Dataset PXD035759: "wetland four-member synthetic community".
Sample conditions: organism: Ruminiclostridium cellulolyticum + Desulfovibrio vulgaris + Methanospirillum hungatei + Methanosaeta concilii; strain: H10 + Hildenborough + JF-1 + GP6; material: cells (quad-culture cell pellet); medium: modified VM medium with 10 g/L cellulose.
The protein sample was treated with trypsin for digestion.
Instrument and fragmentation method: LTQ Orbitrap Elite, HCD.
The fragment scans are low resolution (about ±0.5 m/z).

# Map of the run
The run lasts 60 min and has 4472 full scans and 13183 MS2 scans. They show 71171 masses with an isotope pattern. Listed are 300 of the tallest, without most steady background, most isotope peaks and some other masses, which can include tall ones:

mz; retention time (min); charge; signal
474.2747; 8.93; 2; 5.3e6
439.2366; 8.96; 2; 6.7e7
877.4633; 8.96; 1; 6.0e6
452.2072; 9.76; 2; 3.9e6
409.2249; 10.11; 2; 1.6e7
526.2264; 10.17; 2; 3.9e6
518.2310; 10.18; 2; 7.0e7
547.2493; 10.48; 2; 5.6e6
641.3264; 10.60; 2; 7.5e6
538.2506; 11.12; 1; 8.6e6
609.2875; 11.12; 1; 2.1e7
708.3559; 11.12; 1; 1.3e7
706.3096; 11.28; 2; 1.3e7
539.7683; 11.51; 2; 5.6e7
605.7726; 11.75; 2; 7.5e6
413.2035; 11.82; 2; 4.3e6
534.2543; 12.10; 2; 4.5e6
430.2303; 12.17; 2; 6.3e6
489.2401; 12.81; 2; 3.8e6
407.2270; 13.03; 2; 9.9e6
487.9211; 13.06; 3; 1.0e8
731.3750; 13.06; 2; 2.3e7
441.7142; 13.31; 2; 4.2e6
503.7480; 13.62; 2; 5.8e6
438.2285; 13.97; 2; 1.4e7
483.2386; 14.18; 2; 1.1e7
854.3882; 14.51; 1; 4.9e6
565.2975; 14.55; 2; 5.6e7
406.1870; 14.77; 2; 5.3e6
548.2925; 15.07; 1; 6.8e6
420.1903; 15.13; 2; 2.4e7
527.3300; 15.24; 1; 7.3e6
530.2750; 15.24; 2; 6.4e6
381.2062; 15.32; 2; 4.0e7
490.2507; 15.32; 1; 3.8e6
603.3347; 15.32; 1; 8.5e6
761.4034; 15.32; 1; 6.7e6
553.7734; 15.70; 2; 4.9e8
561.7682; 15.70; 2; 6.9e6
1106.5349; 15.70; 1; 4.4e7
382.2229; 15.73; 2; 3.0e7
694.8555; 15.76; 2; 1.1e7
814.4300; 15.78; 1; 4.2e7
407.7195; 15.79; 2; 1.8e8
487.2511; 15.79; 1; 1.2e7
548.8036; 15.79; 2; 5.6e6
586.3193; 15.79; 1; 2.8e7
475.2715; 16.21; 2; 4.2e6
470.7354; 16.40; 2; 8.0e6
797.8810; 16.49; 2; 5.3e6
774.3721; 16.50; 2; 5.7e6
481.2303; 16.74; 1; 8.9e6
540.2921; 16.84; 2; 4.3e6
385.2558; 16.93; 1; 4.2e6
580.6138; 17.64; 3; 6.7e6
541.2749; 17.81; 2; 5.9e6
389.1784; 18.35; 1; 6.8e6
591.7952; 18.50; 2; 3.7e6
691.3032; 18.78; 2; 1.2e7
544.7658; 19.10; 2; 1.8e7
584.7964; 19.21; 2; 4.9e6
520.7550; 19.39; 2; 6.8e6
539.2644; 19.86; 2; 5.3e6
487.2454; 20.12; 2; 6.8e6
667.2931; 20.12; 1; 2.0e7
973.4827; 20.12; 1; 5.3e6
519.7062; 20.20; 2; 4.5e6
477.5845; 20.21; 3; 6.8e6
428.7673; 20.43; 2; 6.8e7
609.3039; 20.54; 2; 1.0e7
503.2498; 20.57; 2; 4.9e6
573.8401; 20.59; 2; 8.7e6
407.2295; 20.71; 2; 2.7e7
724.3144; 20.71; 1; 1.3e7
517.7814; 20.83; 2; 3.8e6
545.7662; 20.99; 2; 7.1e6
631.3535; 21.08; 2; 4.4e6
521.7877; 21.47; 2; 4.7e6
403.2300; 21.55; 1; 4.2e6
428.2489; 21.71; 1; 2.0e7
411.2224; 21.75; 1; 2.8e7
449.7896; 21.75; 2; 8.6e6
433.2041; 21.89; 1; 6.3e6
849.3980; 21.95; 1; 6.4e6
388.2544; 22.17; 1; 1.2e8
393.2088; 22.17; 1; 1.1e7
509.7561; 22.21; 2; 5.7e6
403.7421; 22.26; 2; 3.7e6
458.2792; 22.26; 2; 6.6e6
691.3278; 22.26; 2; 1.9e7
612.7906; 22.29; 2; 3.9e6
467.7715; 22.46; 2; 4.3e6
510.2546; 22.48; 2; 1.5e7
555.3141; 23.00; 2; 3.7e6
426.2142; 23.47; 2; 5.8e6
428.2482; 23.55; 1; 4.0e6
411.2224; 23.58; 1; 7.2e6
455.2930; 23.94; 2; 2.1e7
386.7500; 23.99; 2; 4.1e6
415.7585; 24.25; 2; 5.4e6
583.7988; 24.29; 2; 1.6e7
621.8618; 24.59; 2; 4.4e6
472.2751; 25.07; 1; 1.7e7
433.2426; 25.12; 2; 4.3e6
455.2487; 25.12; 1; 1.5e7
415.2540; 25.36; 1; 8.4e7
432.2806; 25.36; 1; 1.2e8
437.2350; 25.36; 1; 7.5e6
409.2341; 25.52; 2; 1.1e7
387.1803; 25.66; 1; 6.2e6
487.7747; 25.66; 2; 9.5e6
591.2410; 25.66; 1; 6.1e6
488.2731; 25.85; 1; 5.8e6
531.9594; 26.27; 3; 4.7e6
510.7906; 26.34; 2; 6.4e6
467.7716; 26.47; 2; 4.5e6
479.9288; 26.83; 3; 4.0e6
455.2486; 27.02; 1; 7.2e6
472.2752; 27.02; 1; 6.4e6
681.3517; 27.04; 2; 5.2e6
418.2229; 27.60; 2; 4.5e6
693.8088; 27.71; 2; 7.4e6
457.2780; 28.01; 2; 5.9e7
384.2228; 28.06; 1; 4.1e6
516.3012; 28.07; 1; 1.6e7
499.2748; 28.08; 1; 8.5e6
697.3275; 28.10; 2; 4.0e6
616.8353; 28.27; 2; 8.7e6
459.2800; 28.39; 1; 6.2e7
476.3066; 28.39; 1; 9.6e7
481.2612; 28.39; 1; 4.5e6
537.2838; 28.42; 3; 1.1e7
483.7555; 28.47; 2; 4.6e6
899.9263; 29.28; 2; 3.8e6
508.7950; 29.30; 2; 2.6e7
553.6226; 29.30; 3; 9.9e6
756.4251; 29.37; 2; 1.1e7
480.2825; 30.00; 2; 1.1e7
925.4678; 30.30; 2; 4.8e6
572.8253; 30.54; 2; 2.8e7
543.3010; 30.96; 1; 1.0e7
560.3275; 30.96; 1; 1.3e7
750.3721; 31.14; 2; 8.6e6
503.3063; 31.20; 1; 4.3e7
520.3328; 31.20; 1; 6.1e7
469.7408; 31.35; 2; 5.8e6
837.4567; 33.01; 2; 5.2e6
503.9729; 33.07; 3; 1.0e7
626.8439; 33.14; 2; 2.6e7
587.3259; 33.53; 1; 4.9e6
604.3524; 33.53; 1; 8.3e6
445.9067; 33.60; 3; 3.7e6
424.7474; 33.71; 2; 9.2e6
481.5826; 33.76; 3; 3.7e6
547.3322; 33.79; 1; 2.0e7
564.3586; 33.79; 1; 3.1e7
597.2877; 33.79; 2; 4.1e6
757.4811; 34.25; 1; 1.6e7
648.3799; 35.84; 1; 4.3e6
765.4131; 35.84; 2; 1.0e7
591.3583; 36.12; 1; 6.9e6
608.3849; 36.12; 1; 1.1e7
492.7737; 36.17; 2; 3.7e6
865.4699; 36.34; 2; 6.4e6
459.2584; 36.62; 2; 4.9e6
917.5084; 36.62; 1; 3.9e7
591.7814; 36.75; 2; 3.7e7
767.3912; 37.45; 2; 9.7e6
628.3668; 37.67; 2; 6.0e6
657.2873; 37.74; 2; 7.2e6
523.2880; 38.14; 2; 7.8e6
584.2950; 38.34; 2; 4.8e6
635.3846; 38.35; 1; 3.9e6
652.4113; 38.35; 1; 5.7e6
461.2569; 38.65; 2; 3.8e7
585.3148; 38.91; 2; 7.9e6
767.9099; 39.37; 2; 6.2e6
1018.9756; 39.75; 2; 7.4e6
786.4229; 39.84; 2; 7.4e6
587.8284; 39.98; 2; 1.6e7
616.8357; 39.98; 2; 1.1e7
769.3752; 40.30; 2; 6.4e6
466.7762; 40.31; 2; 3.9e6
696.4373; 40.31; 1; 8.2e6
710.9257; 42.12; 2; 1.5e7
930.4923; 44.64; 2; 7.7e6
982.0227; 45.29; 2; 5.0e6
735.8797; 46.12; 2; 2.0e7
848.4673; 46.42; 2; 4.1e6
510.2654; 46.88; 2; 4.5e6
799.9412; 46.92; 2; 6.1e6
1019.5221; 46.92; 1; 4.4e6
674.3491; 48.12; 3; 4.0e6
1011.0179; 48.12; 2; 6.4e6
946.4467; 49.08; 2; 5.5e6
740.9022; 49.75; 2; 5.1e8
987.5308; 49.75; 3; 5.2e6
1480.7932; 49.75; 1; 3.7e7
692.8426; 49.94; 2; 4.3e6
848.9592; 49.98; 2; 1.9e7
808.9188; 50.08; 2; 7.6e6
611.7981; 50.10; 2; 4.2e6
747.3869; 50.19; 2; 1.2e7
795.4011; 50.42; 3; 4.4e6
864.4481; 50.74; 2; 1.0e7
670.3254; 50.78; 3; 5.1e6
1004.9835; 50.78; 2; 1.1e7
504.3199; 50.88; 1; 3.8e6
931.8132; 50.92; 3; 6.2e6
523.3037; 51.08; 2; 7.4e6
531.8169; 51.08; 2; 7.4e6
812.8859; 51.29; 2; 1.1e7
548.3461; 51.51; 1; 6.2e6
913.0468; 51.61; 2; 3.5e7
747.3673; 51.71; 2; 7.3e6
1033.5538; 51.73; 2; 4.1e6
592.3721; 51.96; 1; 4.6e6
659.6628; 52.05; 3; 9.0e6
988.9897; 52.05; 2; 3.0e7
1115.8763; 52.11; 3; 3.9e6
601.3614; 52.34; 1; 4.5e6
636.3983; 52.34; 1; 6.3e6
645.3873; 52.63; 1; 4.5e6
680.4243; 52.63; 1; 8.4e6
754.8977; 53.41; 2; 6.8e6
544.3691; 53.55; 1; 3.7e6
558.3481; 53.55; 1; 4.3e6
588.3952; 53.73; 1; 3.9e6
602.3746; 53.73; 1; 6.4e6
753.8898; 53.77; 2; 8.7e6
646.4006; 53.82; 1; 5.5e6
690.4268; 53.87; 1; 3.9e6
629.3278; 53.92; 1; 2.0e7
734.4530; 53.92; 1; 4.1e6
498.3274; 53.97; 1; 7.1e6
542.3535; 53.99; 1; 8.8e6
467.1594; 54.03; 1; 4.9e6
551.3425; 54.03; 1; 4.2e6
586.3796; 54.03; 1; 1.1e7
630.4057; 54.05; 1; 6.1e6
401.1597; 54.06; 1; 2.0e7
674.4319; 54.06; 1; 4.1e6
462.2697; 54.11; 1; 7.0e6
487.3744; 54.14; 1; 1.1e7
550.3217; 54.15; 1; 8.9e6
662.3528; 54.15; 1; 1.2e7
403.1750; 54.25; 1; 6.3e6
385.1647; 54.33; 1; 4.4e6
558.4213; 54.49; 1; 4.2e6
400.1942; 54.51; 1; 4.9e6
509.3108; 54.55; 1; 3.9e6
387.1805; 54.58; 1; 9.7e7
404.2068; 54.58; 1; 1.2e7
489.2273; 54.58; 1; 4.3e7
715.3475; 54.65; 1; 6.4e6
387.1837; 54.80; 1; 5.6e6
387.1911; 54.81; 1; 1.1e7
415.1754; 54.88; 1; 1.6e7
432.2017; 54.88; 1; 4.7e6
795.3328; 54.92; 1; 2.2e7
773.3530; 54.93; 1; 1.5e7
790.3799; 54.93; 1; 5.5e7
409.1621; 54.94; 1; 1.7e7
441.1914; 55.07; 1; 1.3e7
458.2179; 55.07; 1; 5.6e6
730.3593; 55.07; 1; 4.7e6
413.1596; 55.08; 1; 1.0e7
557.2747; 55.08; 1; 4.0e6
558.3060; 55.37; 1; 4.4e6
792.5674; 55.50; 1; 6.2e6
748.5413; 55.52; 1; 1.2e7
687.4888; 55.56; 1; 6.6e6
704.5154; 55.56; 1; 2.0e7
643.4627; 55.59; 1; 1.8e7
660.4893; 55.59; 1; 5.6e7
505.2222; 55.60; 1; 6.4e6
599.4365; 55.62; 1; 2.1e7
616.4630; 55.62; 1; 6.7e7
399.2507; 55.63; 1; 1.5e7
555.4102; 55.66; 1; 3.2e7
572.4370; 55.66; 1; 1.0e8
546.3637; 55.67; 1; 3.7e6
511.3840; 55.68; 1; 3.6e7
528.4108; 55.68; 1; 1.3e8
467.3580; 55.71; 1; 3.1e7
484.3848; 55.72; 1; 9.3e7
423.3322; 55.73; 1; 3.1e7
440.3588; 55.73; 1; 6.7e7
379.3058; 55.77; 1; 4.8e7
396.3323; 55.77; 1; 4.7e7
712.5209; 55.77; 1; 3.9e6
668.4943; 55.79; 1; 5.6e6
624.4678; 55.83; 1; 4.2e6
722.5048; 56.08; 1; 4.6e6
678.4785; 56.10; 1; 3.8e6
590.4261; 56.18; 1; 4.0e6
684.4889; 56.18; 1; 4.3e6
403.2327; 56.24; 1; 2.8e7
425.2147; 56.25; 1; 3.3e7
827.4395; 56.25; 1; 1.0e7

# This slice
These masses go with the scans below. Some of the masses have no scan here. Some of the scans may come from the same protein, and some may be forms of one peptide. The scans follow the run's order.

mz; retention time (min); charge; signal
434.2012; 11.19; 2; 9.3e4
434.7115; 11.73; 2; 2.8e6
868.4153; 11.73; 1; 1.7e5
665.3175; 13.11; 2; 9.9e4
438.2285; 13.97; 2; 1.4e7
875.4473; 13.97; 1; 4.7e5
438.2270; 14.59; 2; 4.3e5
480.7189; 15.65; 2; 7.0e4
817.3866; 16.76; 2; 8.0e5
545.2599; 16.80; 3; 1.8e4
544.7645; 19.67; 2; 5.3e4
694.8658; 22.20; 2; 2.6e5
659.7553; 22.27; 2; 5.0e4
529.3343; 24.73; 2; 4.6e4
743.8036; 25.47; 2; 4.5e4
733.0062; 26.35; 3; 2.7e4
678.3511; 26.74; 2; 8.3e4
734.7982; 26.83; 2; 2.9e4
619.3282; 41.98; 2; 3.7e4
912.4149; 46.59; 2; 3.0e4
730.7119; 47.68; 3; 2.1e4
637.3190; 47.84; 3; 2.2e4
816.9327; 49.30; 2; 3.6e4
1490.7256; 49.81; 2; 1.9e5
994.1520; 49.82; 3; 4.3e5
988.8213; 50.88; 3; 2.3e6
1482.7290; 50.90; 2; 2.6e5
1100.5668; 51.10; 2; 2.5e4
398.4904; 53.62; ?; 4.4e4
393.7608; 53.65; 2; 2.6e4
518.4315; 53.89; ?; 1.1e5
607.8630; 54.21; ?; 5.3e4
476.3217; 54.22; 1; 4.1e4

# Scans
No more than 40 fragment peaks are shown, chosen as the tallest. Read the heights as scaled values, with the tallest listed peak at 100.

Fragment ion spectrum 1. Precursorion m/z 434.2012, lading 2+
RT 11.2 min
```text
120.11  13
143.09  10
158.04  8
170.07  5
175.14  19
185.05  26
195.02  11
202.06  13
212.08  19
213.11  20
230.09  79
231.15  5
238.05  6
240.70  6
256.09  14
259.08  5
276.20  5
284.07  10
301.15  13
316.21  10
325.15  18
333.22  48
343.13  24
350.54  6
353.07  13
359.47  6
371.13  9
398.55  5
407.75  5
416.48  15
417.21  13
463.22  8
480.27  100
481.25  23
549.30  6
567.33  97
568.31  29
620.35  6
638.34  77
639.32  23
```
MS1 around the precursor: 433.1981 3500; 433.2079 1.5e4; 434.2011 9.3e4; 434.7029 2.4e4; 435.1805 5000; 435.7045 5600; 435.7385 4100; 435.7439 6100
Interpreted peaks: y1 +R 175.14; y2 +T 276.20; y3 +G 333.22; y4 +F 480.27; y4(2+) 240.70; y5 +S 567.33; y6 +A 638.34; b2 +DN 230.09; b3 +A 301.15; y1-NH3 158.04; y2-NH3 259.08; y3-NH3 316.21; y4-NH3 463.22; y5-H2O 549.30; y6-H2O 620.35; b2-H2O 212.08; b2-NH3 213.11; b3-NH3 284.07; b4-NH3 371.13; a2 202.06; imm F 120.11; y4 isotope 481.25; y5 isotope 568.31; y6 isotope 639.32
Top hit: DNASFGTR (0.99)
From: Pyrrolo-quinoline quinone (Ccel_2463, B8I627)

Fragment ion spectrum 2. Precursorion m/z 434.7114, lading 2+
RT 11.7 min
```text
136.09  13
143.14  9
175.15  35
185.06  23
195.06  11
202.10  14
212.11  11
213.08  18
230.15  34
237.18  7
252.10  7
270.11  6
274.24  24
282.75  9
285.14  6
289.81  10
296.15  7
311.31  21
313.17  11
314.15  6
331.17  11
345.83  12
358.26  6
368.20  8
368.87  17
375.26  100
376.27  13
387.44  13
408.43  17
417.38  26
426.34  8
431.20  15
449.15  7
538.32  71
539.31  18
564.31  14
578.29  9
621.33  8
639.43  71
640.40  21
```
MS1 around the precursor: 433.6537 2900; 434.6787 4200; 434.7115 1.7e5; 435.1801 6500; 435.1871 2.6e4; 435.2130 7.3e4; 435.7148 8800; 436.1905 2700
Interpreted peaks: y1 +R 175.15; y2 +V 274.24; y3 +T 375.26; y4 +Y 538.32; y5 +T 639.43; b2 +DN 230.15; b3 +T 331.17; y3-NH3 358.26; b2-H2O 212.11; b2-NH3 213.08; b3-H2O 313.17; b5-NH3 578.29; a2 202.10; imm Y 136.09; y3 isotope 376.27; y4 isotope 539.31; y5 isotope 640.40
Top hit: DNTYTVR (0.99)
From: cellulase (Ccel_0417, B8I5Y4)

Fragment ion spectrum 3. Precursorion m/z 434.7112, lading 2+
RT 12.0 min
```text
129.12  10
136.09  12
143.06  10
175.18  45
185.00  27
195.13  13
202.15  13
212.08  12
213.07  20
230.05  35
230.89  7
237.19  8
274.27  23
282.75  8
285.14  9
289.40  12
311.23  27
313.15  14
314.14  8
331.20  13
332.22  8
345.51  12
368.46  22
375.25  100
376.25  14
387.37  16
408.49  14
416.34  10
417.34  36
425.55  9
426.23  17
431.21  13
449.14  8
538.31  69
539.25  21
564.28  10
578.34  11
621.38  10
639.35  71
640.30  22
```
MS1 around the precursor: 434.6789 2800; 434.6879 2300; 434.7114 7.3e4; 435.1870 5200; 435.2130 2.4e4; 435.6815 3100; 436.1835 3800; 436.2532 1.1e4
Same precursor as scan 2 and at about the same time. Recurring here: that scan's b2, b3, y1, y2, y3, y4 and y5.
Interpreted peaks: y1 +R 175.18; y2 +V 274.27; y3 +T 375.25; y4 +Y 538.31; y5 +T 639.35; b2 +DN 230.05; b3 +T 331.20; y5-H2O 621.38; b2-H2O 212.08; b2-NH3 213.07; b3-H2O 313.15; a2 202.15; imm Y 136.09; y3 isotope 376.25; y4 isotope 539.25; y5 isotope 640.30
Top hit: DNTYTVR (0.99)
From: cellulase (Ccel_0417, B8I5Y4)

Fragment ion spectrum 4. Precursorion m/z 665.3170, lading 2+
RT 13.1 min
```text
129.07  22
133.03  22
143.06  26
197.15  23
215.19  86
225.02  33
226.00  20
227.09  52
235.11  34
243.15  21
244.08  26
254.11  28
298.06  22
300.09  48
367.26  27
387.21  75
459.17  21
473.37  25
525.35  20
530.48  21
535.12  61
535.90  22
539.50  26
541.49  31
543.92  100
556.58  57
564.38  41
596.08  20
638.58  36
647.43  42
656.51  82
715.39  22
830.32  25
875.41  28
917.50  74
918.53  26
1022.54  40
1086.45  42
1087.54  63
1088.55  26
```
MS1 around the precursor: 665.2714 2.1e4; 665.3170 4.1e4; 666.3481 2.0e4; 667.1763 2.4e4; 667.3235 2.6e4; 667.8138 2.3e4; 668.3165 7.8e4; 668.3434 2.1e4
Interpreted peaks: y2 +TD 235.11; y4 +HT 473.37; y6 +NK 715.39; y7 +D 830.32; y8 +S 917.50; y8(2+) 459.17; y10 +GL 1087.54; b2 +EL 243.15; b3 +G 300.09; b2-H2O 225.02; a2 215.19; p-H2O(2+) 656.51; y8 isotope 918.53; y10 isotope 1088.55
Top hit: ELGLSDNKHTTD (0.99)
From: NADH dehydrogenase (Ubiquinone) 24 kDa subunit (Ccel_2305, B8I4Y8)

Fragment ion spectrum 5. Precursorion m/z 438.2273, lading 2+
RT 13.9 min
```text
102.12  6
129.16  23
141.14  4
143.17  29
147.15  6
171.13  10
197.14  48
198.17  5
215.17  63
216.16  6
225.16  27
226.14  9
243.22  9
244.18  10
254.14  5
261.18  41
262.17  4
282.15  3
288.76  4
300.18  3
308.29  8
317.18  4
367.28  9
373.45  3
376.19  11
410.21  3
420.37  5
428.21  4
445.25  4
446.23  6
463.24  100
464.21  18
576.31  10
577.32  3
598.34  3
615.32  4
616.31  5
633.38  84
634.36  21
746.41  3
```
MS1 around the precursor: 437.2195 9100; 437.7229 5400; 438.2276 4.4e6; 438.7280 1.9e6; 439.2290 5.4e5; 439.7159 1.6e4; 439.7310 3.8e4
Relative to scan 4, this peptide measures about 454.18 Da lighter. Shared peaks include scan 4's b3. Shifted by that mass: scan 4's y6 to 261.18 (y2 here), y7 to 376.19 (y3 here), y8 to 463.24 (y4 here), y10 to 633.38 (y6 here).
Interpreted peaks: y1 +K 147.15; y2 +N 261.18; y3 +D 376.19; y4 +S 463.24; y5 +L 576.31; y5(2+) 288.76; y6 +G 633.38; y6(2+) 317.18; y7 +L 746.41; b3 +ELG 300.18; y1-H2O 129.16; y2-NH3 244.18; y4-H2O 445.25; y4-NH3 446.23; y6-NH3 616.31; y6-H2O(2+) 308.29; b2-H2O 225.16; b3-H2O 282.15; b6-NH3 598.34; a1 102.12; a2 215.17; b2 or y2-H2O 243.22; y4 isotope 464.21; y5 isotope 577.32; y6 isotope 634.36
Top hit: ELGLSDNK (0.99)
From: NADH dehydrogenase (Ubiquinone) 24 kDa subunit (Ccel_2305, B8I4Y8)

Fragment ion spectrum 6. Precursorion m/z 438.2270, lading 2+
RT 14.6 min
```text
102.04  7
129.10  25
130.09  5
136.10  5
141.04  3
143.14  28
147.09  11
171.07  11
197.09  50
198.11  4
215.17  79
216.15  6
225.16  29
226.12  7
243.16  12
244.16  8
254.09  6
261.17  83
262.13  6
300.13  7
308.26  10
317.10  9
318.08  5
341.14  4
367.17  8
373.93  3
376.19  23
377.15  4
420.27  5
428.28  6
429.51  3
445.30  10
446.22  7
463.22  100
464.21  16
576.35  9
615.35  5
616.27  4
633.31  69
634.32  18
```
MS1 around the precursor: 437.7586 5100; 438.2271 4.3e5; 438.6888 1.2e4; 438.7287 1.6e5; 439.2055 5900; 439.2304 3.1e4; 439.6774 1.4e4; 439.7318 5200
The same precursor as scan 5. Shared peaks include scan 5's b3, y1, y2, y3, y4, y5, y6 and y6(2+).
Interpreted peaks: y1 +K 147.09; y2 +N 261.17; y3 +D 376.19; y4 +S 463.22; y5 +L 576.35; y6 +G 633.31; y6(2+) 317.10; b2 +EL 243.16; b3 +G 300.13; y1-H2O 129.10; y4-H2O 445.30; b2-H2O 225.16; a1 102.04; a2 215.17; y3 isotope 377.15; y4 isotope 464.21; y6 isotope 634.32
Top hit: ELGLSDNK (0.99)
From: NADH dehydrogenase (Ubiquinone) 24 kDa subunit (Ccel_2305, B8I4Y8)

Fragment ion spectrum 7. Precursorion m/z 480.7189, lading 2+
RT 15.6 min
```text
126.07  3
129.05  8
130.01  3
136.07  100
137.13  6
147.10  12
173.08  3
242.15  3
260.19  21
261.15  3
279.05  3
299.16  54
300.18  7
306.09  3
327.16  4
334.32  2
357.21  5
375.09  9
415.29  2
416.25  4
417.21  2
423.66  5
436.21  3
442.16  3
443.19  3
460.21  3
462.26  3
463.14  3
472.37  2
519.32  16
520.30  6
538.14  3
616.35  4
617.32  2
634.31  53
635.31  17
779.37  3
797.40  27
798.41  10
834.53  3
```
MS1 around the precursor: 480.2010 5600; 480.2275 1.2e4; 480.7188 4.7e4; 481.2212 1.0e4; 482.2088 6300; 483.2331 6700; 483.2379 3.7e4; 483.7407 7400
Interpreted peaks: y1 +K 147.10; y2 +L 260.19; y3 +D 375.09; y4 +S 462.26; y5 +G 519.32; y6 +D 634.31; y7 +Y 797.40; b2 +YY 327.16; b3 +D 442.16; y1-H2O 129.05; y2-H2O 242.15; y3-H2O 357.21; y6-H2O 616.35; y7-H2O 779.37; a2 299.16; y5 isotope 520.30; y6 isotope 635.31; y7 isotope 798.41
Top hit: YYDGSDLK (0.99)
From: Cell envelope-related transcriptional attenuator (Ccel_1717, B8I2S5)

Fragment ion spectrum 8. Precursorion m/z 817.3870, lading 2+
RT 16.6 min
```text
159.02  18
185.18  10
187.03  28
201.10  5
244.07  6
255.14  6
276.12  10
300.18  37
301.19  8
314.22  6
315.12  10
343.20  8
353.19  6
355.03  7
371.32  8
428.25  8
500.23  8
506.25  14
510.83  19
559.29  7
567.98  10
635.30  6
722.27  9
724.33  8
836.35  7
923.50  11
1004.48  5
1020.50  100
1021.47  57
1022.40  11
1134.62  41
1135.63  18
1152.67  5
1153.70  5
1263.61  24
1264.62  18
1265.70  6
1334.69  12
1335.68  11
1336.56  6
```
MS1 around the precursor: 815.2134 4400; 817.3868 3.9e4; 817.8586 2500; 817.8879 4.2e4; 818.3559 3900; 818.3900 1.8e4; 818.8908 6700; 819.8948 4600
Interpreted peaks: y2 +TR 276.12; y4 +TE 506.25; y5 +E 635.30; y6 +S 722.27; y7 +N 836.35; y8 +S 923.50; y9 +P 1020.50; y9(2+) 510.83; y10 +N 1134.62; y10(2+) 567.98; y11 +E 1263.61; y12 +A 1334.69; y13(2+) +L 724.33; b2 +SV 187.03; b3 +L 300.18; b4 +A 371.32; b5 +E 500.23; b4-H2O 353.19; a2 159.02; a4 343.20; y9 isotope 1021.47; y10 isotope 1135.63; y11 isotope 1264.62; y12 isotope 1335.68
Top hit: SVLAENPSNSETETR (0.99)
From: Cell envelope-related transcriptional attenuator (Ccel_1717, B8I2S5)

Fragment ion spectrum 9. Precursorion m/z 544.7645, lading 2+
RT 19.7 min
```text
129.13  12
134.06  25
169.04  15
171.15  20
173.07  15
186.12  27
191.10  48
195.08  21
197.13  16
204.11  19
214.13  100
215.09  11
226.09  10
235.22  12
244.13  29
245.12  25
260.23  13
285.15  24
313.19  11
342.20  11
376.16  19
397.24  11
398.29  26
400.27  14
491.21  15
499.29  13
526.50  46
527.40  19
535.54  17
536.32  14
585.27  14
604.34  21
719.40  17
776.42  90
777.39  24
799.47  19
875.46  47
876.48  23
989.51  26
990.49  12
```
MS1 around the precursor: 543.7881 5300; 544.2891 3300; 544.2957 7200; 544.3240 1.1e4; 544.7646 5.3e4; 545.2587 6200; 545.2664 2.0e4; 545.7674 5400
Interpreted peaks: y2 +GK 204.11; y4 +GD 376.16; y5 +D 491.21; y6 +L 604.34; y7 +D 719.40; y8 +G 776.42; y9 +V 875.46; y10 +N 989.51; b2 +VN 214.13; b3 +V 313.19; y1-H2O 129.13; b2-NH3 197.13; a3 285.15; a4 342.20; a2 or y2-H2O 186.12; y8 isotope 777.39; y9 isotope 876.48; y10 isotope 990.49
Top hit: VNVGDLDGDGK (0.99)
From: cellulase (Ccel_0417, B8I5Y4)

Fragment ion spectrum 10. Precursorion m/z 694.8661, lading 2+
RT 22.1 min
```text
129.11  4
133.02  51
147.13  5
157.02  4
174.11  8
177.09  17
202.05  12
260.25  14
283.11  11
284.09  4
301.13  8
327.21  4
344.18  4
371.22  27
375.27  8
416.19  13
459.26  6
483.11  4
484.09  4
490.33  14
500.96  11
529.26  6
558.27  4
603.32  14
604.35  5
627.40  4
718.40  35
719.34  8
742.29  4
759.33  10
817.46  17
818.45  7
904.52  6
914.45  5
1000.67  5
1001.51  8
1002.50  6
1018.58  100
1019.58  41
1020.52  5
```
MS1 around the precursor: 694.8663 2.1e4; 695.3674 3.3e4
Interpreted peaks: none made
Top hit: unknown

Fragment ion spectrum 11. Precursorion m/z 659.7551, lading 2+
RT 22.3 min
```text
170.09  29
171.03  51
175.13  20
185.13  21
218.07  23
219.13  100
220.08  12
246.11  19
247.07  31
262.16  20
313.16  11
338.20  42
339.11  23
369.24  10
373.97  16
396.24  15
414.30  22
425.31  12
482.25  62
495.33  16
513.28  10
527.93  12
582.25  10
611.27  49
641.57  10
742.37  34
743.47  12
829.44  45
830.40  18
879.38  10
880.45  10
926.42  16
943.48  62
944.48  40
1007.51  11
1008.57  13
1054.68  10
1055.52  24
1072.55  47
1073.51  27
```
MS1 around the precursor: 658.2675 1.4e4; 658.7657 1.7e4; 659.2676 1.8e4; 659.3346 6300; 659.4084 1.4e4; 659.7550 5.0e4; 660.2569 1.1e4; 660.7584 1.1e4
Interpreted peaks: y1 +R 175.13; y2 +S 262.16; y3 +Y 425.31; y4 +G 482.25; y5 +E 611.27; y6 +M 742.37; y7 +S 829.44; y8 +N 943.48; y9 +E 1072.55; b2 +DM 247.07; y8-NH3 926.42; y9-NH3 1055.52; a2 219.13; y6 isotope 743.47; y7 isotope 830.40; y8 isotope 944.48; y9 isotope 1073.51
Top hit: DMENSMEGYSR (0.99)
From: Chromosome partition protein Smc (smc, B8I7R8)

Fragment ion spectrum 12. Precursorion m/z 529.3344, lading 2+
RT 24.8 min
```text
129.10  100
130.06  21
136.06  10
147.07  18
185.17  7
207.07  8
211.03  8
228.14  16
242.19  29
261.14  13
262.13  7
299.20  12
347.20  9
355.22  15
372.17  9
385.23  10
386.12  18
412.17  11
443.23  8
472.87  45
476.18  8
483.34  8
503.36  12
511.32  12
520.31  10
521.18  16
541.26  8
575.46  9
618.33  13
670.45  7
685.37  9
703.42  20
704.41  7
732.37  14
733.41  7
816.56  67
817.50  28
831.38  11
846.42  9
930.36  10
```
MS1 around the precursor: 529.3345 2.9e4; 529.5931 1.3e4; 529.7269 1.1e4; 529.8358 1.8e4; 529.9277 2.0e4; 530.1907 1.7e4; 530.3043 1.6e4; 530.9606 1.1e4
Interpreted peaks: y1 +K 147.07; y3 +SL 347.20; y4 +E 476.18; y5 +V 575.46; y6 +Q 703.42; y7 +I 816.56; y8(2+) +K 472.87; b2 +LK 242.19; b3 +I 355.22; b4 +Q 483.34; y1-H2O 129.10; y6-H2O 685.37; p-H2O(2+) 520.31; y6 isotope 704.41; y7 isotope 817.50
Top hit: LKIQVESLK (0.99)
From: Heat shock protein Hsp90 (Ccel_0492, B8I6I2)

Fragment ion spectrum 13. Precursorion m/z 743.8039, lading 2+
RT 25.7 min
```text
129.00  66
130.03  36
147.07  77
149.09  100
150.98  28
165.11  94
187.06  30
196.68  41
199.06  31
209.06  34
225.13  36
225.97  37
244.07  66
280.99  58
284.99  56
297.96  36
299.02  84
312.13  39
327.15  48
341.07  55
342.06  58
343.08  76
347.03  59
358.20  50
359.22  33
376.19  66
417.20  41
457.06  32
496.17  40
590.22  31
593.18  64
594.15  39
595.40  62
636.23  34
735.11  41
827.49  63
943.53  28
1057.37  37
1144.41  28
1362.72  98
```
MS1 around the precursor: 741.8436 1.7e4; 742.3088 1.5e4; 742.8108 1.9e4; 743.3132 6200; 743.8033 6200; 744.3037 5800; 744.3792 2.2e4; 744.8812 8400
Interpreted peaks: y1 +K 147.07; y7 827.49; y9 +DD 1057.37; y10 +S 1144.41; b2 +QD 244.07; b3 +V 343.08; y1-H2O 129.00; b2-H2O 225.97; p-H2O(2+) 735.11
Top hit: QDVSDDASFDEMK (0.90)
From: DUF1573 domain-containing protein (Ccel_0339, B8I5Q8)

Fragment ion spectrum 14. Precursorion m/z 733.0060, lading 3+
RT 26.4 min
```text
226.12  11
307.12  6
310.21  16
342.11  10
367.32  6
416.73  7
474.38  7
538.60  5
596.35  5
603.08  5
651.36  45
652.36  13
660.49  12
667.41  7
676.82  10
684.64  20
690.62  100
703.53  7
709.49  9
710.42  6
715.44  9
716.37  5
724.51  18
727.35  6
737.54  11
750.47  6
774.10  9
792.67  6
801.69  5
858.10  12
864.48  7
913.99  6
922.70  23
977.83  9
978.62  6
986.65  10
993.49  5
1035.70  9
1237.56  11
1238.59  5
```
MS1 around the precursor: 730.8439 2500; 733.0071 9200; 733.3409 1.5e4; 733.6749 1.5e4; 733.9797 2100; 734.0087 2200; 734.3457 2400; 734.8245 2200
Interpreted peaks: y2 +YK 310.21; y5 +PED 651.36; y6 +V 750.47; y7 +N 864.48; y8 +E 993.49; y10 +DE 1237.56; y12(2+) +HV 737.54; y13(2+) +Q 801.69; y14(2+) +I 858.10; y15(2+) +E 922.70; y16(2+) +Q 986.65; y17(3+) +P 690.62; y18(3+) +G 709.49; b3 +AGP 226.12; b6 +QEI 596.35; b11(2+) 603.08; b12(2+) +E 667.41; b14(2+) +NV 774.10; b13-H2O(2+) 715.44; b13(2+) or b7 724.51; p-H2O(3+) 727.35; y5 isotope 652.36; y10 isotope 1238.59
Top hit: AGPQEIQHVDEENVPEDYK (0.99)
From: Uncharacterized protein (Ccel_2217, B8I4Q5)

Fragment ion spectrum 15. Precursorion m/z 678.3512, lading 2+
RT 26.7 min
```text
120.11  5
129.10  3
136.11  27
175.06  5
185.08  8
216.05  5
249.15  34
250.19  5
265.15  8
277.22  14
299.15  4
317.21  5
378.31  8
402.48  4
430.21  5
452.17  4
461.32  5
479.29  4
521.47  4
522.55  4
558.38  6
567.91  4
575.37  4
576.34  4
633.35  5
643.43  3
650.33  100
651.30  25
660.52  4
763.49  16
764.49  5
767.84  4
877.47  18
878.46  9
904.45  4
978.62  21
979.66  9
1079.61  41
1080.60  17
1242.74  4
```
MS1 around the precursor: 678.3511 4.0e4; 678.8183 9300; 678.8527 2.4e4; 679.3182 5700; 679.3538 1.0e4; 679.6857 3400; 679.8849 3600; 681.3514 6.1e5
Interpreted peaks: y1 +R 175.06; y3 +NY 452.17; y5 +PT 650.33; y6 +I 763.49; y7 +N 877.47; y8 +T 978.62; y9 +T 1079.61; y10 +Y 1242.74; b2 +IY 277.22; b3 +T 378.31; b4 +T 479.29; b8 904.45; y5-NH3 633.35; b4-H2O 461.32; b5-H2O 575.37; a2 249.15; imm Y 136.11; y5 isotope 651.30; y6 isotope 764.49; y7 isotope 878.46; y8 isotope 979.66; y9 isotope 1080.60
Top hit: IYTTNIPTNYR (0.99)
From: cellulase (Ccel_0417, B8I5Y4)

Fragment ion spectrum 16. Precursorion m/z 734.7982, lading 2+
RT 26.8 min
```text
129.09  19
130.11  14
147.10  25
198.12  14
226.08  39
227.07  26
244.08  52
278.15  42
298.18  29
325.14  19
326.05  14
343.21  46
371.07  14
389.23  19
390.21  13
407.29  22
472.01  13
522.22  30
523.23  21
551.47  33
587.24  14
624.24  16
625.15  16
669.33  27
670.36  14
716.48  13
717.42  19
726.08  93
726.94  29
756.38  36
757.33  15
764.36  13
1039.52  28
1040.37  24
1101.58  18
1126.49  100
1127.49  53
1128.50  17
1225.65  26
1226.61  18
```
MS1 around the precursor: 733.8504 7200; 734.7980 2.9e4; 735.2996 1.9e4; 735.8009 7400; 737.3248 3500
Interpreted peaks: y1 +K 147.10; y2 +M 278.15; y3 +E 407.29; y4 +D 522.22; y5 +F 669.33; y6 +S 756.38; y8(2+) +DA 472.01; y9 +D(-18.01) 1039.52; y10 +S 1126.49; y11 +V 1225.65; b2 +QD 244.08; b3 +V 343.21; y1-H2O 129.09; y3-H2O 389.23; b2-H2O 226.08; b3-H2O 325.14; b6-H2O 624.24; p-H2O(2+) 726.08; y5 isotope 670.36; y6 isotope 757.33; y10 isotope 1127.49; y11 isotope 1226.61
Top hit: QDVSD(-18.01)DASFDEMK (0.45); else QDVSDD(-18.01)ASFDEMK (0.40); else another sequence or form (0.15)
The site of the modification is ambiguous.
From: DUF1573 domain-containing protein (Ccel_0339, B8I5Q8)

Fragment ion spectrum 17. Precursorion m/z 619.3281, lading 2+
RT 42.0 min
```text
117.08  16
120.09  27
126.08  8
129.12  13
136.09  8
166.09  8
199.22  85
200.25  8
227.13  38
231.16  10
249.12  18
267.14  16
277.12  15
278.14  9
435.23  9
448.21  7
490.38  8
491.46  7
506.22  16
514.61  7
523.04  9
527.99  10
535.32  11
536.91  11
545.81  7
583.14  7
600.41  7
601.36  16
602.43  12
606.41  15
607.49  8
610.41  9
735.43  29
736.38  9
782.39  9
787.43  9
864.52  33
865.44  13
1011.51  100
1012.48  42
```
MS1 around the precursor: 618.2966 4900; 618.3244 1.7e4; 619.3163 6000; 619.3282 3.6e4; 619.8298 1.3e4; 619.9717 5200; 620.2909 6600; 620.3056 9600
Interpreted peaks: y2 +MK 278.14; y4 +GI 448.21; y5 +S 535.32; y6 +A 606.41; y7 +E 735.43; y8 +E 864.52; y9 +F 1011.51; y9(2+) 506.22; b2 +LI 227.13; y1-H2O 129.12; a2 199.22; p-H2O(2+) 610.41; imm F 120.09; y6 isotope 607.49; y7 isotope 736.38; y8 isotope 865.44; y9 isotope 1012.48
Top hit: LIFEEASGIMK (0.99)
From: Chromosome partition protein Smc (smc, B8I7R8)

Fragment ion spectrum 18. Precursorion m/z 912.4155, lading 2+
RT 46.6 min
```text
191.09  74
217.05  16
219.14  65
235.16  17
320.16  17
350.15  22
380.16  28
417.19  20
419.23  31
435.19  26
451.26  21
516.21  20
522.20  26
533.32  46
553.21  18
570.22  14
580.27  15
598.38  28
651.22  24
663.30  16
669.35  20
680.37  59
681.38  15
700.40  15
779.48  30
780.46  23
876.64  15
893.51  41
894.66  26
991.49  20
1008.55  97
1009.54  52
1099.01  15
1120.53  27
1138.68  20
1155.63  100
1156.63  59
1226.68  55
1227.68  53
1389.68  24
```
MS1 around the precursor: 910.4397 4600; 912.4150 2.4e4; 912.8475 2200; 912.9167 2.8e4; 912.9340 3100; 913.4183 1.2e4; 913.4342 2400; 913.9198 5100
Interpreted peaks: y4 419.23; y5 +N 533.32; y6 +F 680.37; y7 +V 779.48; y8 +N 893.51; y9 +D 1008.55; y10 +F 1155.63; y11 +A 1226.68; y12 +Y 1389.68; b2 +AF 219.14; b3 +T 320.16; b4 +D 435.19; b5 +Y 598.38; b6 +A 669.35; y5-NH3 516.21; y6-NH3 663.30; y9-NH3 991.49; b4-H2O 417.19; b5-H2O 580.27; b6-H2O 651.22; a2 191.09; a5 570.22; y6 isotope 681.38; y8 isotope 894.66; y9 isotope 1009.54; y10 isotope 1156.63; y11 isotope 1227.68
Top hit: AFTDYAFDNVFNNGTK (0.99)
From: Pyrrolo-quinoline quinone (Ccel_2463, B8I627)

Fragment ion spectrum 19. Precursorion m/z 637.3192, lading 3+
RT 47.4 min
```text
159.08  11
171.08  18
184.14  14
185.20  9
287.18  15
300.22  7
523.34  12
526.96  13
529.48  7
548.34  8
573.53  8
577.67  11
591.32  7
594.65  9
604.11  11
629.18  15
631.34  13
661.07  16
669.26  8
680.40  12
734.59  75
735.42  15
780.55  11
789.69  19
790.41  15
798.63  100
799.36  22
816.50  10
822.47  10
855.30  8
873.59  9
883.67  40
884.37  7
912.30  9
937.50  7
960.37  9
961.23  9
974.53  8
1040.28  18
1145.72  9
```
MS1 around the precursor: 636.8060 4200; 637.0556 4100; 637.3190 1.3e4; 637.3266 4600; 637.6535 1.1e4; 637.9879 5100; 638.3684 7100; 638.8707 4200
Interpreted peaks: y5 523.34; y8 +ADI 822.47; y9 +D 937.50; y11(2+) +RI 604.11; y12(2+) +N 661.07; y13(2+) +F 734.59; y14(2+) +Q 798.63; y15(2+) +L 855.30; y16(2+) +G 883.67; b3-H2O 184.14; b17-H2O(2+) 873.59; a4 287.18; p-H2O(3+) 631.34
Top hit: GSGLQFNRIDADISASMK (0.99)
From: Heat shock protein Hsp90 (Ccel_0492, B8I6I2)

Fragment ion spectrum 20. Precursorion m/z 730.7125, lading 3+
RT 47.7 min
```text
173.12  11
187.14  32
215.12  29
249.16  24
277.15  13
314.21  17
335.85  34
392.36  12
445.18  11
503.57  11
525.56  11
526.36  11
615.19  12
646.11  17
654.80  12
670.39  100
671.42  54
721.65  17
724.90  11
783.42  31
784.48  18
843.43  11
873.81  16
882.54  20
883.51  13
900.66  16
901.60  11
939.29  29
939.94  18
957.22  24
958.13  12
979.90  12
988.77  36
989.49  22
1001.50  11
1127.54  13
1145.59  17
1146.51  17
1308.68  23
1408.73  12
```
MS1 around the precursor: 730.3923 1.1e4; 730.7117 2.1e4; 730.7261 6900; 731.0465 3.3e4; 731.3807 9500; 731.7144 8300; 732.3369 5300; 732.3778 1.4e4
Interpreted peaks: y6 670.39; y6(2+) 335.85; y7 +L 783.42; y7(2+) 392.36; y8 +V 882.54; y14(3+) 525.56; y17(2+) +MDG 939.29; y18(2+) +V 988.77; b2 +DV 215.12; b3 +V 314.21; b4 +M 445.18; b9 1001.50; b11 +GS 1145.59; b12 +Y 1308.68; b12(2+) 654.80; b11-H2O 1127.54; b18-H2O(2+) 957.22; a2 187.14; y16(2+) or b16(2+) 873.81; p-H2O(3+) 724.90; y6 isotope 671.42; y7 isotope 784.48; y8 isotope 883.51
Top hit: DVVMDGRDIGSYVLPQANLK (0.99)
From: Cytidylate kinase (cmk, B8I2T7)

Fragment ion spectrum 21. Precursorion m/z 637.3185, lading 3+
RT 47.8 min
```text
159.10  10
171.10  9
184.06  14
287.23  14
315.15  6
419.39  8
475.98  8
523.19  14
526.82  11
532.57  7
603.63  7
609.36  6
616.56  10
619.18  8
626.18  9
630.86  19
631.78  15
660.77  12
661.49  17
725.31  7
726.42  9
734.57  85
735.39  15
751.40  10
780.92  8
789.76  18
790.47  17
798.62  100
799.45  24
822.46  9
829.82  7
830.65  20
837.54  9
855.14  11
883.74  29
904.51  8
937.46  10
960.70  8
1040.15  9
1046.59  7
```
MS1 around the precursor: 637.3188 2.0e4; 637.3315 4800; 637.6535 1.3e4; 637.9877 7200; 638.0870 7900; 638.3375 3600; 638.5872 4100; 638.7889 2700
The same precursor as scan 19 and at about the same time. Shared peaks include scan 19's y5, y8, y9, y12(2+), y13(2+), y14(2+), y15(2+) and y16(2+).
Interpreted peaks: y5 523.19; y7 +DI 751.40; y8 +A 822.46; y9 +D 937.46; y12(2+) +NRI 660.77; y13(2+) +F 734.57; y14(2+) +Q 798.62; y15(2+) +L 855.14; y16(2+) +G 883.74; b4 315.15; y4-NH3 419.39; y13-H2O(2+) 725.31; b3-H2O 184.06; a4 287.23
Top hit: GSGLQFNRIDADISASMK (0.99)
From: Heat shock protein Hsp90 (Ccel_0492, B8I6I2)

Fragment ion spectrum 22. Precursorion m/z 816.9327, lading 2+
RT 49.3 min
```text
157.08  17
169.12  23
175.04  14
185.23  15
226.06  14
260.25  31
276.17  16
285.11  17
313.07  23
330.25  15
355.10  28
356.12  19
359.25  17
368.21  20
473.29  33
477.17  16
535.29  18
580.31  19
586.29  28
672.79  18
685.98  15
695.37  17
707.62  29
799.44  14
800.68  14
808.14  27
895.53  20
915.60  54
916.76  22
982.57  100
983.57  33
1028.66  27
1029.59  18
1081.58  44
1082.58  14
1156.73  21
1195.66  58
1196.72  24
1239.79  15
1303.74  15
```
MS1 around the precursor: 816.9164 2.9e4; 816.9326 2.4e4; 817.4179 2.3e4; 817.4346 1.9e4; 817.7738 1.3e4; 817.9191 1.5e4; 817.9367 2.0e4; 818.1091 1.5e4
Interpreted peaks: y1 +R 175.04; y4 +EYI 580.31; y5 +D 695.37; y7 +SI 895.53; y8 +S 982.57; y9 +V 1081.58; y10 +N 1195.66; b2 +AL 185.23; b6-NH3 535.29; a2 or y1-H2O 157.08; p-H2O(2+) 808.14; y8 isotope 983.57; y9 isotope 1082.58; y10 isotope 1196.72
Top hit: ALGPVNVSSIDEYIR (0.99)
From: Chromosome partition protein Smc (smc, B8I7R8)

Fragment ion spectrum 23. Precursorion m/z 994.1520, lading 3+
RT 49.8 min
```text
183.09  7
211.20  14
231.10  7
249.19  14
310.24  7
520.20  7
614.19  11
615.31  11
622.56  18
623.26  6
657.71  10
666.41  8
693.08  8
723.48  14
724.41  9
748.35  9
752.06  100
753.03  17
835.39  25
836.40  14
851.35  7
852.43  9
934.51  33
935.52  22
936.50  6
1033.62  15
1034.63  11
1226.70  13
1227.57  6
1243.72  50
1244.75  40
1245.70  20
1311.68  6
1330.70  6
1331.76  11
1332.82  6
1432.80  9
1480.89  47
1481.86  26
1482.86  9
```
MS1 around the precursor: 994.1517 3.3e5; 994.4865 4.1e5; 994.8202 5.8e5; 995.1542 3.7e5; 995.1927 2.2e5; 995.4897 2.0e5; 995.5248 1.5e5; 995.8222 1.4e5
Interpreted peaks: y5 520.20; y7 +DL 748.35; y8 +S 835.39; y9 +V 934.51; y10 +V 1033.62; y12 +PL 1243.72; y12(2+) 622.56; y13 +S 1330.70; b7 723.48; b8 +E 852.43; y6-H2O 615.31; y12-NH3 1226.70; b2-H2O 211.20; b12 or b25(2+) 1331.76; b7 isotope 724.41; y8 isotope 836.40; y10 isotope 1034.63; y12-NH3 isotope 1227.57; y12 isotope 1244.75
Top hit: IDLGPNIETYNTAM(+15.99)TSPLVVSDLNSDGK (0.90)
From: cellulase (Ccel_0417, B8I5Y4)

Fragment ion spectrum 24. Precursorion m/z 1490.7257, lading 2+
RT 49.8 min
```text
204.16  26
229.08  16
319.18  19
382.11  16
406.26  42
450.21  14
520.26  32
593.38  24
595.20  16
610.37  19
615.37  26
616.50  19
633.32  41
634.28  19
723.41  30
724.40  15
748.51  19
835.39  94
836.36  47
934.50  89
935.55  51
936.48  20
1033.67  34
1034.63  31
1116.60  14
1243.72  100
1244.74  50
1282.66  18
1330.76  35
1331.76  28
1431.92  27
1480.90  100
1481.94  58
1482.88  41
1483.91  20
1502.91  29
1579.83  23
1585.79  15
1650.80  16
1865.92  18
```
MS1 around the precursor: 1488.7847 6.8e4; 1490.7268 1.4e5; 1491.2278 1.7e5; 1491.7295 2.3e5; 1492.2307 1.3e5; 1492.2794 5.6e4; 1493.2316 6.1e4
The same neutral mass as scan 23, at another charge and at about the same time. Recurring here: scan 23's b7, y5, y7, y8, y9, y10, y12 and y13.
Interpreted peaks: y2 +GK 204.16; y3 +D 319.18; y4 +S 406.26; y5 +N 520.26; y6 +L 633.32; y7 +D 748.51; y8 +S 835.39; y9 +V 934.50; y10 +V 1033.67; y12 +PL 1243.72; y13 +S 1330.76; y14 +T 1431.92; b2 +ID 229.08; b6 610.37; b7 +I 723.41; b10 +ETY 1116.60; b15 1650.80; y6-H2O 615.37; y24-H2O(2+) 1282.66; b6-NH3 593.38; y6 isotope 634.28; b7 isotope 724.40; y8 isotope 836.36; y9 isotope 935.55; y12 isotope 1244.74
Top hit: IDLGPNIETYNTAM(+15.99)TSPLVVSDLNSDGK (0.99)
From: cellulase (Ccel_0417, B8I5Y4)

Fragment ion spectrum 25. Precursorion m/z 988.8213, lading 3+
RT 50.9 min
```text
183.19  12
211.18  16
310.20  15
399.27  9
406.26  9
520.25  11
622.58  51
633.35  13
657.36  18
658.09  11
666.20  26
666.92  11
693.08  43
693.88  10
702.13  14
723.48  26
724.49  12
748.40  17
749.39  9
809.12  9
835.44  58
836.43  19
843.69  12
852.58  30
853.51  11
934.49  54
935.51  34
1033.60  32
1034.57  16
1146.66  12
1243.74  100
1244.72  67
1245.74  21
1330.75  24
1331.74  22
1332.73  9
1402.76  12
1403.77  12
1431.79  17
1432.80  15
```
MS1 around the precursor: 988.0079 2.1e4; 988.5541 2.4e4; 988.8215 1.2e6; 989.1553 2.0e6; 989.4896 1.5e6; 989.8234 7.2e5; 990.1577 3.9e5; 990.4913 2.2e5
Compared with scan 23, the neutral mass is about 15.99 Da lighter. The peaks in common include scan 23's y5, y7, y8, y9, y10, y12, y12(2+) and y13.
Interpreted peaks: y4 406.26; y5 +N 520.25; y6 +L 633.35; y7 +D 748.40; y8 +S 835.44; y9 +V 934.49; y10 +V 1033.60; y11 +L 1146.66; y12 +P 1243.74; y12(2+) 622.58; y13 +S 1330.75; y14 +T 1431.79; b4 399.27; b7 +PNI 723.48; b13 1402.76; b13(2+) 702.13; b2-H2O 211.18; b15-H2O(2+) or y16-NH3(2+) 809.12; b8 or b16-H2O(2+) 852.58; b7 isotope 724.49; y7 isotope 749.39; y8 isotope 836.43; y9 isotope 935.51; y10 isotope 1034.57; y12 isotope 1244.72; b13 isotope 1403.77; y14 isotope 1432.80
Top hit: IDLGPNIETYNTAMTSPLVVSDLNSDGK (0.99)
From: cellulase (Ccel_0417, B8I5Y4)

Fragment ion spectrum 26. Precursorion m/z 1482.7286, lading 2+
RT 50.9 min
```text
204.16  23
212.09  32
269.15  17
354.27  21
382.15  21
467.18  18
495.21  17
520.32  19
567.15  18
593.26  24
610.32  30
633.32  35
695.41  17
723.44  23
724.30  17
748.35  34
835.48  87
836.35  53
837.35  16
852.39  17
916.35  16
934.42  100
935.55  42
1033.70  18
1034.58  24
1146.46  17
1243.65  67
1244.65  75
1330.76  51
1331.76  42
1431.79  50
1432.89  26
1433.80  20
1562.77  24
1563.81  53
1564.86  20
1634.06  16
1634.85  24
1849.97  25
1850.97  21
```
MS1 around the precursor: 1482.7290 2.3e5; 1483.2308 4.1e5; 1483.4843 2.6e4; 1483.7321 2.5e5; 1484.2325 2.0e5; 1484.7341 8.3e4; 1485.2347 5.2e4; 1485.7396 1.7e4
Same neutral mass as scan 25, in a different charge state and at about the same time. Recurring here: that scan's y6, y7, y9, y10, y11, y12, y13 and y14.
Interpreted peaks: y2 +GK 204.16; y5 +NSD 520.32; y6 +L 633.32; y7 +D 748.35; y9 +VS 934.42; y10 +V 1033.70; y11 +L 1146.46; y12 +P 1243.65; y13 +S 1330.76; y14 +T 1431.79; y15 +M 1562.77; b6 610.32; b7 +I 723.44; b8 +E 852.39; b15 1634.85; b6-NH3 593.26; a7 695.41; y8 or b8-NH3 835.48; y9 isotope 935.55; y14 isotope 1432.89
Top hit: IDLGPNIETYNTAMTSPLVVSDLNSDGK (0.99)
From: cellulase (Ccel_0417, B8I5Y4)

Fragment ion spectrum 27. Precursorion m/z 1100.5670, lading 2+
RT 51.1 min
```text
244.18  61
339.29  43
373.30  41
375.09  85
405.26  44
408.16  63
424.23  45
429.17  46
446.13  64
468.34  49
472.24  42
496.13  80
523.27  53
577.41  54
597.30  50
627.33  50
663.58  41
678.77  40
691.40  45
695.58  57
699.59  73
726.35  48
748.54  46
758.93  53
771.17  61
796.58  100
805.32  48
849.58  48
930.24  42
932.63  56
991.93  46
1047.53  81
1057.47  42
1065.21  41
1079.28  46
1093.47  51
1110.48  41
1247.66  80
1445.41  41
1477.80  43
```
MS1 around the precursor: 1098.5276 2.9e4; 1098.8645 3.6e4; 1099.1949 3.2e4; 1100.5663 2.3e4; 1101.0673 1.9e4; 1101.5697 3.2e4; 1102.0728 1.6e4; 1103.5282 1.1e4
Interpreted peaks: y3 +DLK 375.09; y5 +AM 577.41; y6 +N 691.40; y8 +IQ 932.63; y9 +D 1047.53; y11 +SI 1247.66
Top hit: IQNENQLLSIDIQNAMDLK (0.90)
From: Cell division protein FtsL (Ccel_0477, B8I6G7)

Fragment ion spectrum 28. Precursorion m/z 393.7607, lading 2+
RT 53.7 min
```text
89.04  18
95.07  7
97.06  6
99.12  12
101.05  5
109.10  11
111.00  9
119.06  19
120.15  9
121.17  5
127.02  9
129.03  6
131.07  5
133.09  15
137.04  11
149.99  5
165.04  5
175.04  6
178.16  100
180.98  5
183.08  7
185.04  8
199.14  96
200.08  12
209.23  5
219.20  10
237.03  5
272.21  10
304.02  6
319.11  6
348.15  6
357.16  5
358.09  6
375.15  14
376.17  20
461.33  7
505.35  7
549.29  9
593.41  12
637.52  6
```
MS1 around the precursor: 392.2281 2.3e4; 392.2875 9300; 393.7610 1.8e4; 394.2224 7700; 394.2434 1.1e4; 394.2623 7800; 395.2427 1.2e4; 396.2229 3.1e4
Interpreted peaks: none made
Top hit: unknown

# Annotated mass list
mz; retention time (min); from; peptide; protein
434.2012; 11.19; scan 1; DNASFGTR; Pyrrolo-quinoline quinone (B8I627)
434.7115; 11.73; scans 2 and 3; DNTYTVR; cellulase (B8I5Y4)
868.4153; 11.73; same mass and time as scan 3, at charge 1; DNTYTVR; cellulase (B8I5Y4)
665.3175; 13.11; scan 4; ELGLSDNKHTTD; NADH dehydrogenase (Ubiquinone) 24 kDa subunit (B8I4Y8)
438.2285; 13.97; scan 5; ELGLSDNK; NADH dehydrogenase (Ubiquinone) 24 kDa subunit (B8I4Y8)
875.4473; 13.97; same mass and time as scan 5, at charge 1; ELGLSDNK; NADH dehydrogenase (Ubiquinone) 24 kDa subunit (B8I4Y8)
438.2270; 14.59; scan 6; ELGLSDNK; NADH dehydrogenase (Ubiquinone) 24 kDa subunit (B8I4Y8)
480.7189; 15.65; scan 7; YYDGSDLK; Cell envelope-related transcriptional attenuator (B8I2S5)
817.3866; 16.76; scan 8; SVLAENPSNSETETR; Cell envelope-related transcriptional attenuator (B8I2S5)
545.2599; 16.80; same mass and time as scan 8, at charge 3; SVLAENPSNSETETR; Cell envelope-related transcriptional attenuator (B8I2S5)
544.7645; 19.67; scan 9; VNVGDLDGDGK; cellulase (B8I5Y4)
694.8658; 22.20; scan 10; unknown; -
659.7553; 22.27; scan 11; DMENSMEGYSR; smc
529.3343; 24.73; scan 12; LKIQVESLK; Heat shock protein Hsp90 (B8I6I2)
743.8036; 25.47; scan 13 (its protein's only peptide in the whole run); QDVSDDASFDEMK; DUF1573 domain-containing protein (B8I5Q8) (rests on one peptide)
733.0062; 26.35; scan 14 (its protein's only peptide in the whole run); AGPQEIQHVDEENVPEDYK; Uncharacterized protein (B8I4Q5) (rests on one peptide)
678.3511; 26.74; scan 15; IYTTNIPTNYR; cellulase (B8I5Y4)
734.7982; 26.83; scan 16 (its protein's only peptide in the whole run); QDVSD(-18.01)DASFDEMK (site uncertain); DUF1573 domain-containing protein (B8I5Q8) (rests on one peptide)
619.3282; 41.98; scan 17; LIFEEASGIMK; smc
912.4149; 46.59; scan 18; AFTDYAFDNVFNNGTK; Pyrrolo-quinoline quinone (B8I627)
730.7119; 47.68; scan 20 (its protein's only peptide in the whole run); DVVMDGRDIGSYVLPQANLK; cmk (rests on one peptide)
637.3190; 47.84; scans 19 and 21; GSGLQFNRIDADISASMK; Heat shock protein Hsp90 (B8I6I2)
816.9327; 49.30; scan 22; ALGPVNVSSIDEYIR; smc
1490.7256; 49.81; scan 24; IDLGPNIETYNTAM(+15.99)TSPLVVSDLNSDGK; cellulase (B8I5Y4)
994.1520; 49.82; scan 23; IDLGPNIETYNTAM(+15.99)TSPLVVSDLNSDGK; cellulase (B8I5Y4)
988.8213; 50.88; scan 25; IDLGPNIETYNTAMTSPLVVSDLNSDGK; cellulase (B8I5Y4)
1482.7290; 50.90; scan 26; IDLGPNIETYNTAMTSPLVVSDLNSDGK; cellulase (B8I5Y4)
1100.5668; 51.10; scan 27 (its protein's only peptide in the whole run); IQNENQLLSIDIQNAMDLK; Cell division protein FtsL (B8I6G7) (rests on one peptide)
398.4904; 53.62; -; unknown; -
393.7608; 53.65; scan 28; unknown; -
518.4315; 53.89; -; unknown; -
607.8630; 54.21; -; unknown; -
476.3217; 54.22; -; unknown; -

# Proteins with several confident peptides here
- Scans 1 and 18: 2 peptides of Pyrrolo-quinoline quinone (Ccel_2463, B8I627). These scans cover residues 98-113 and 160-167 of its 604 residues.
- Scans 2, 3, 9, 15, 23, 24, 25 and 26: 4 peptides of cellulase (Ccel_0417, B8I5Y4). These scans cover residues 109-115, 157-167, 197-224 and 576-586 of its 848 residues.
- Scans 4, 5 and 6: 2 peptides of NADH dehydrogenase (Ubiquinone) 24 kDa subunit (Ccel_2305, B8I4Y8). These scans cover residues 99-110 of its 157 residues.
- Scans 7 and 8: 2 peptides of Cell envelope-related transcriptional attenuator (Ccel_1717, B8I2S5). These scans cover residues 229-236 and 358-372 of its 379 residues.
- Scans 11, 17 and 22: 3 peptides of Chromosome partition protein Smc (smc, B8I7R8). These scans cover residues 159-169, 498-508 and 989-1003 of its 1190 residues.
- Scans 12, 19 and 21: 2 peptides of Heat shock protein Hsp90 (Ccel_0492, B8I6I2). These scans cover residues 480-497 and 524-532 of its 634 residues.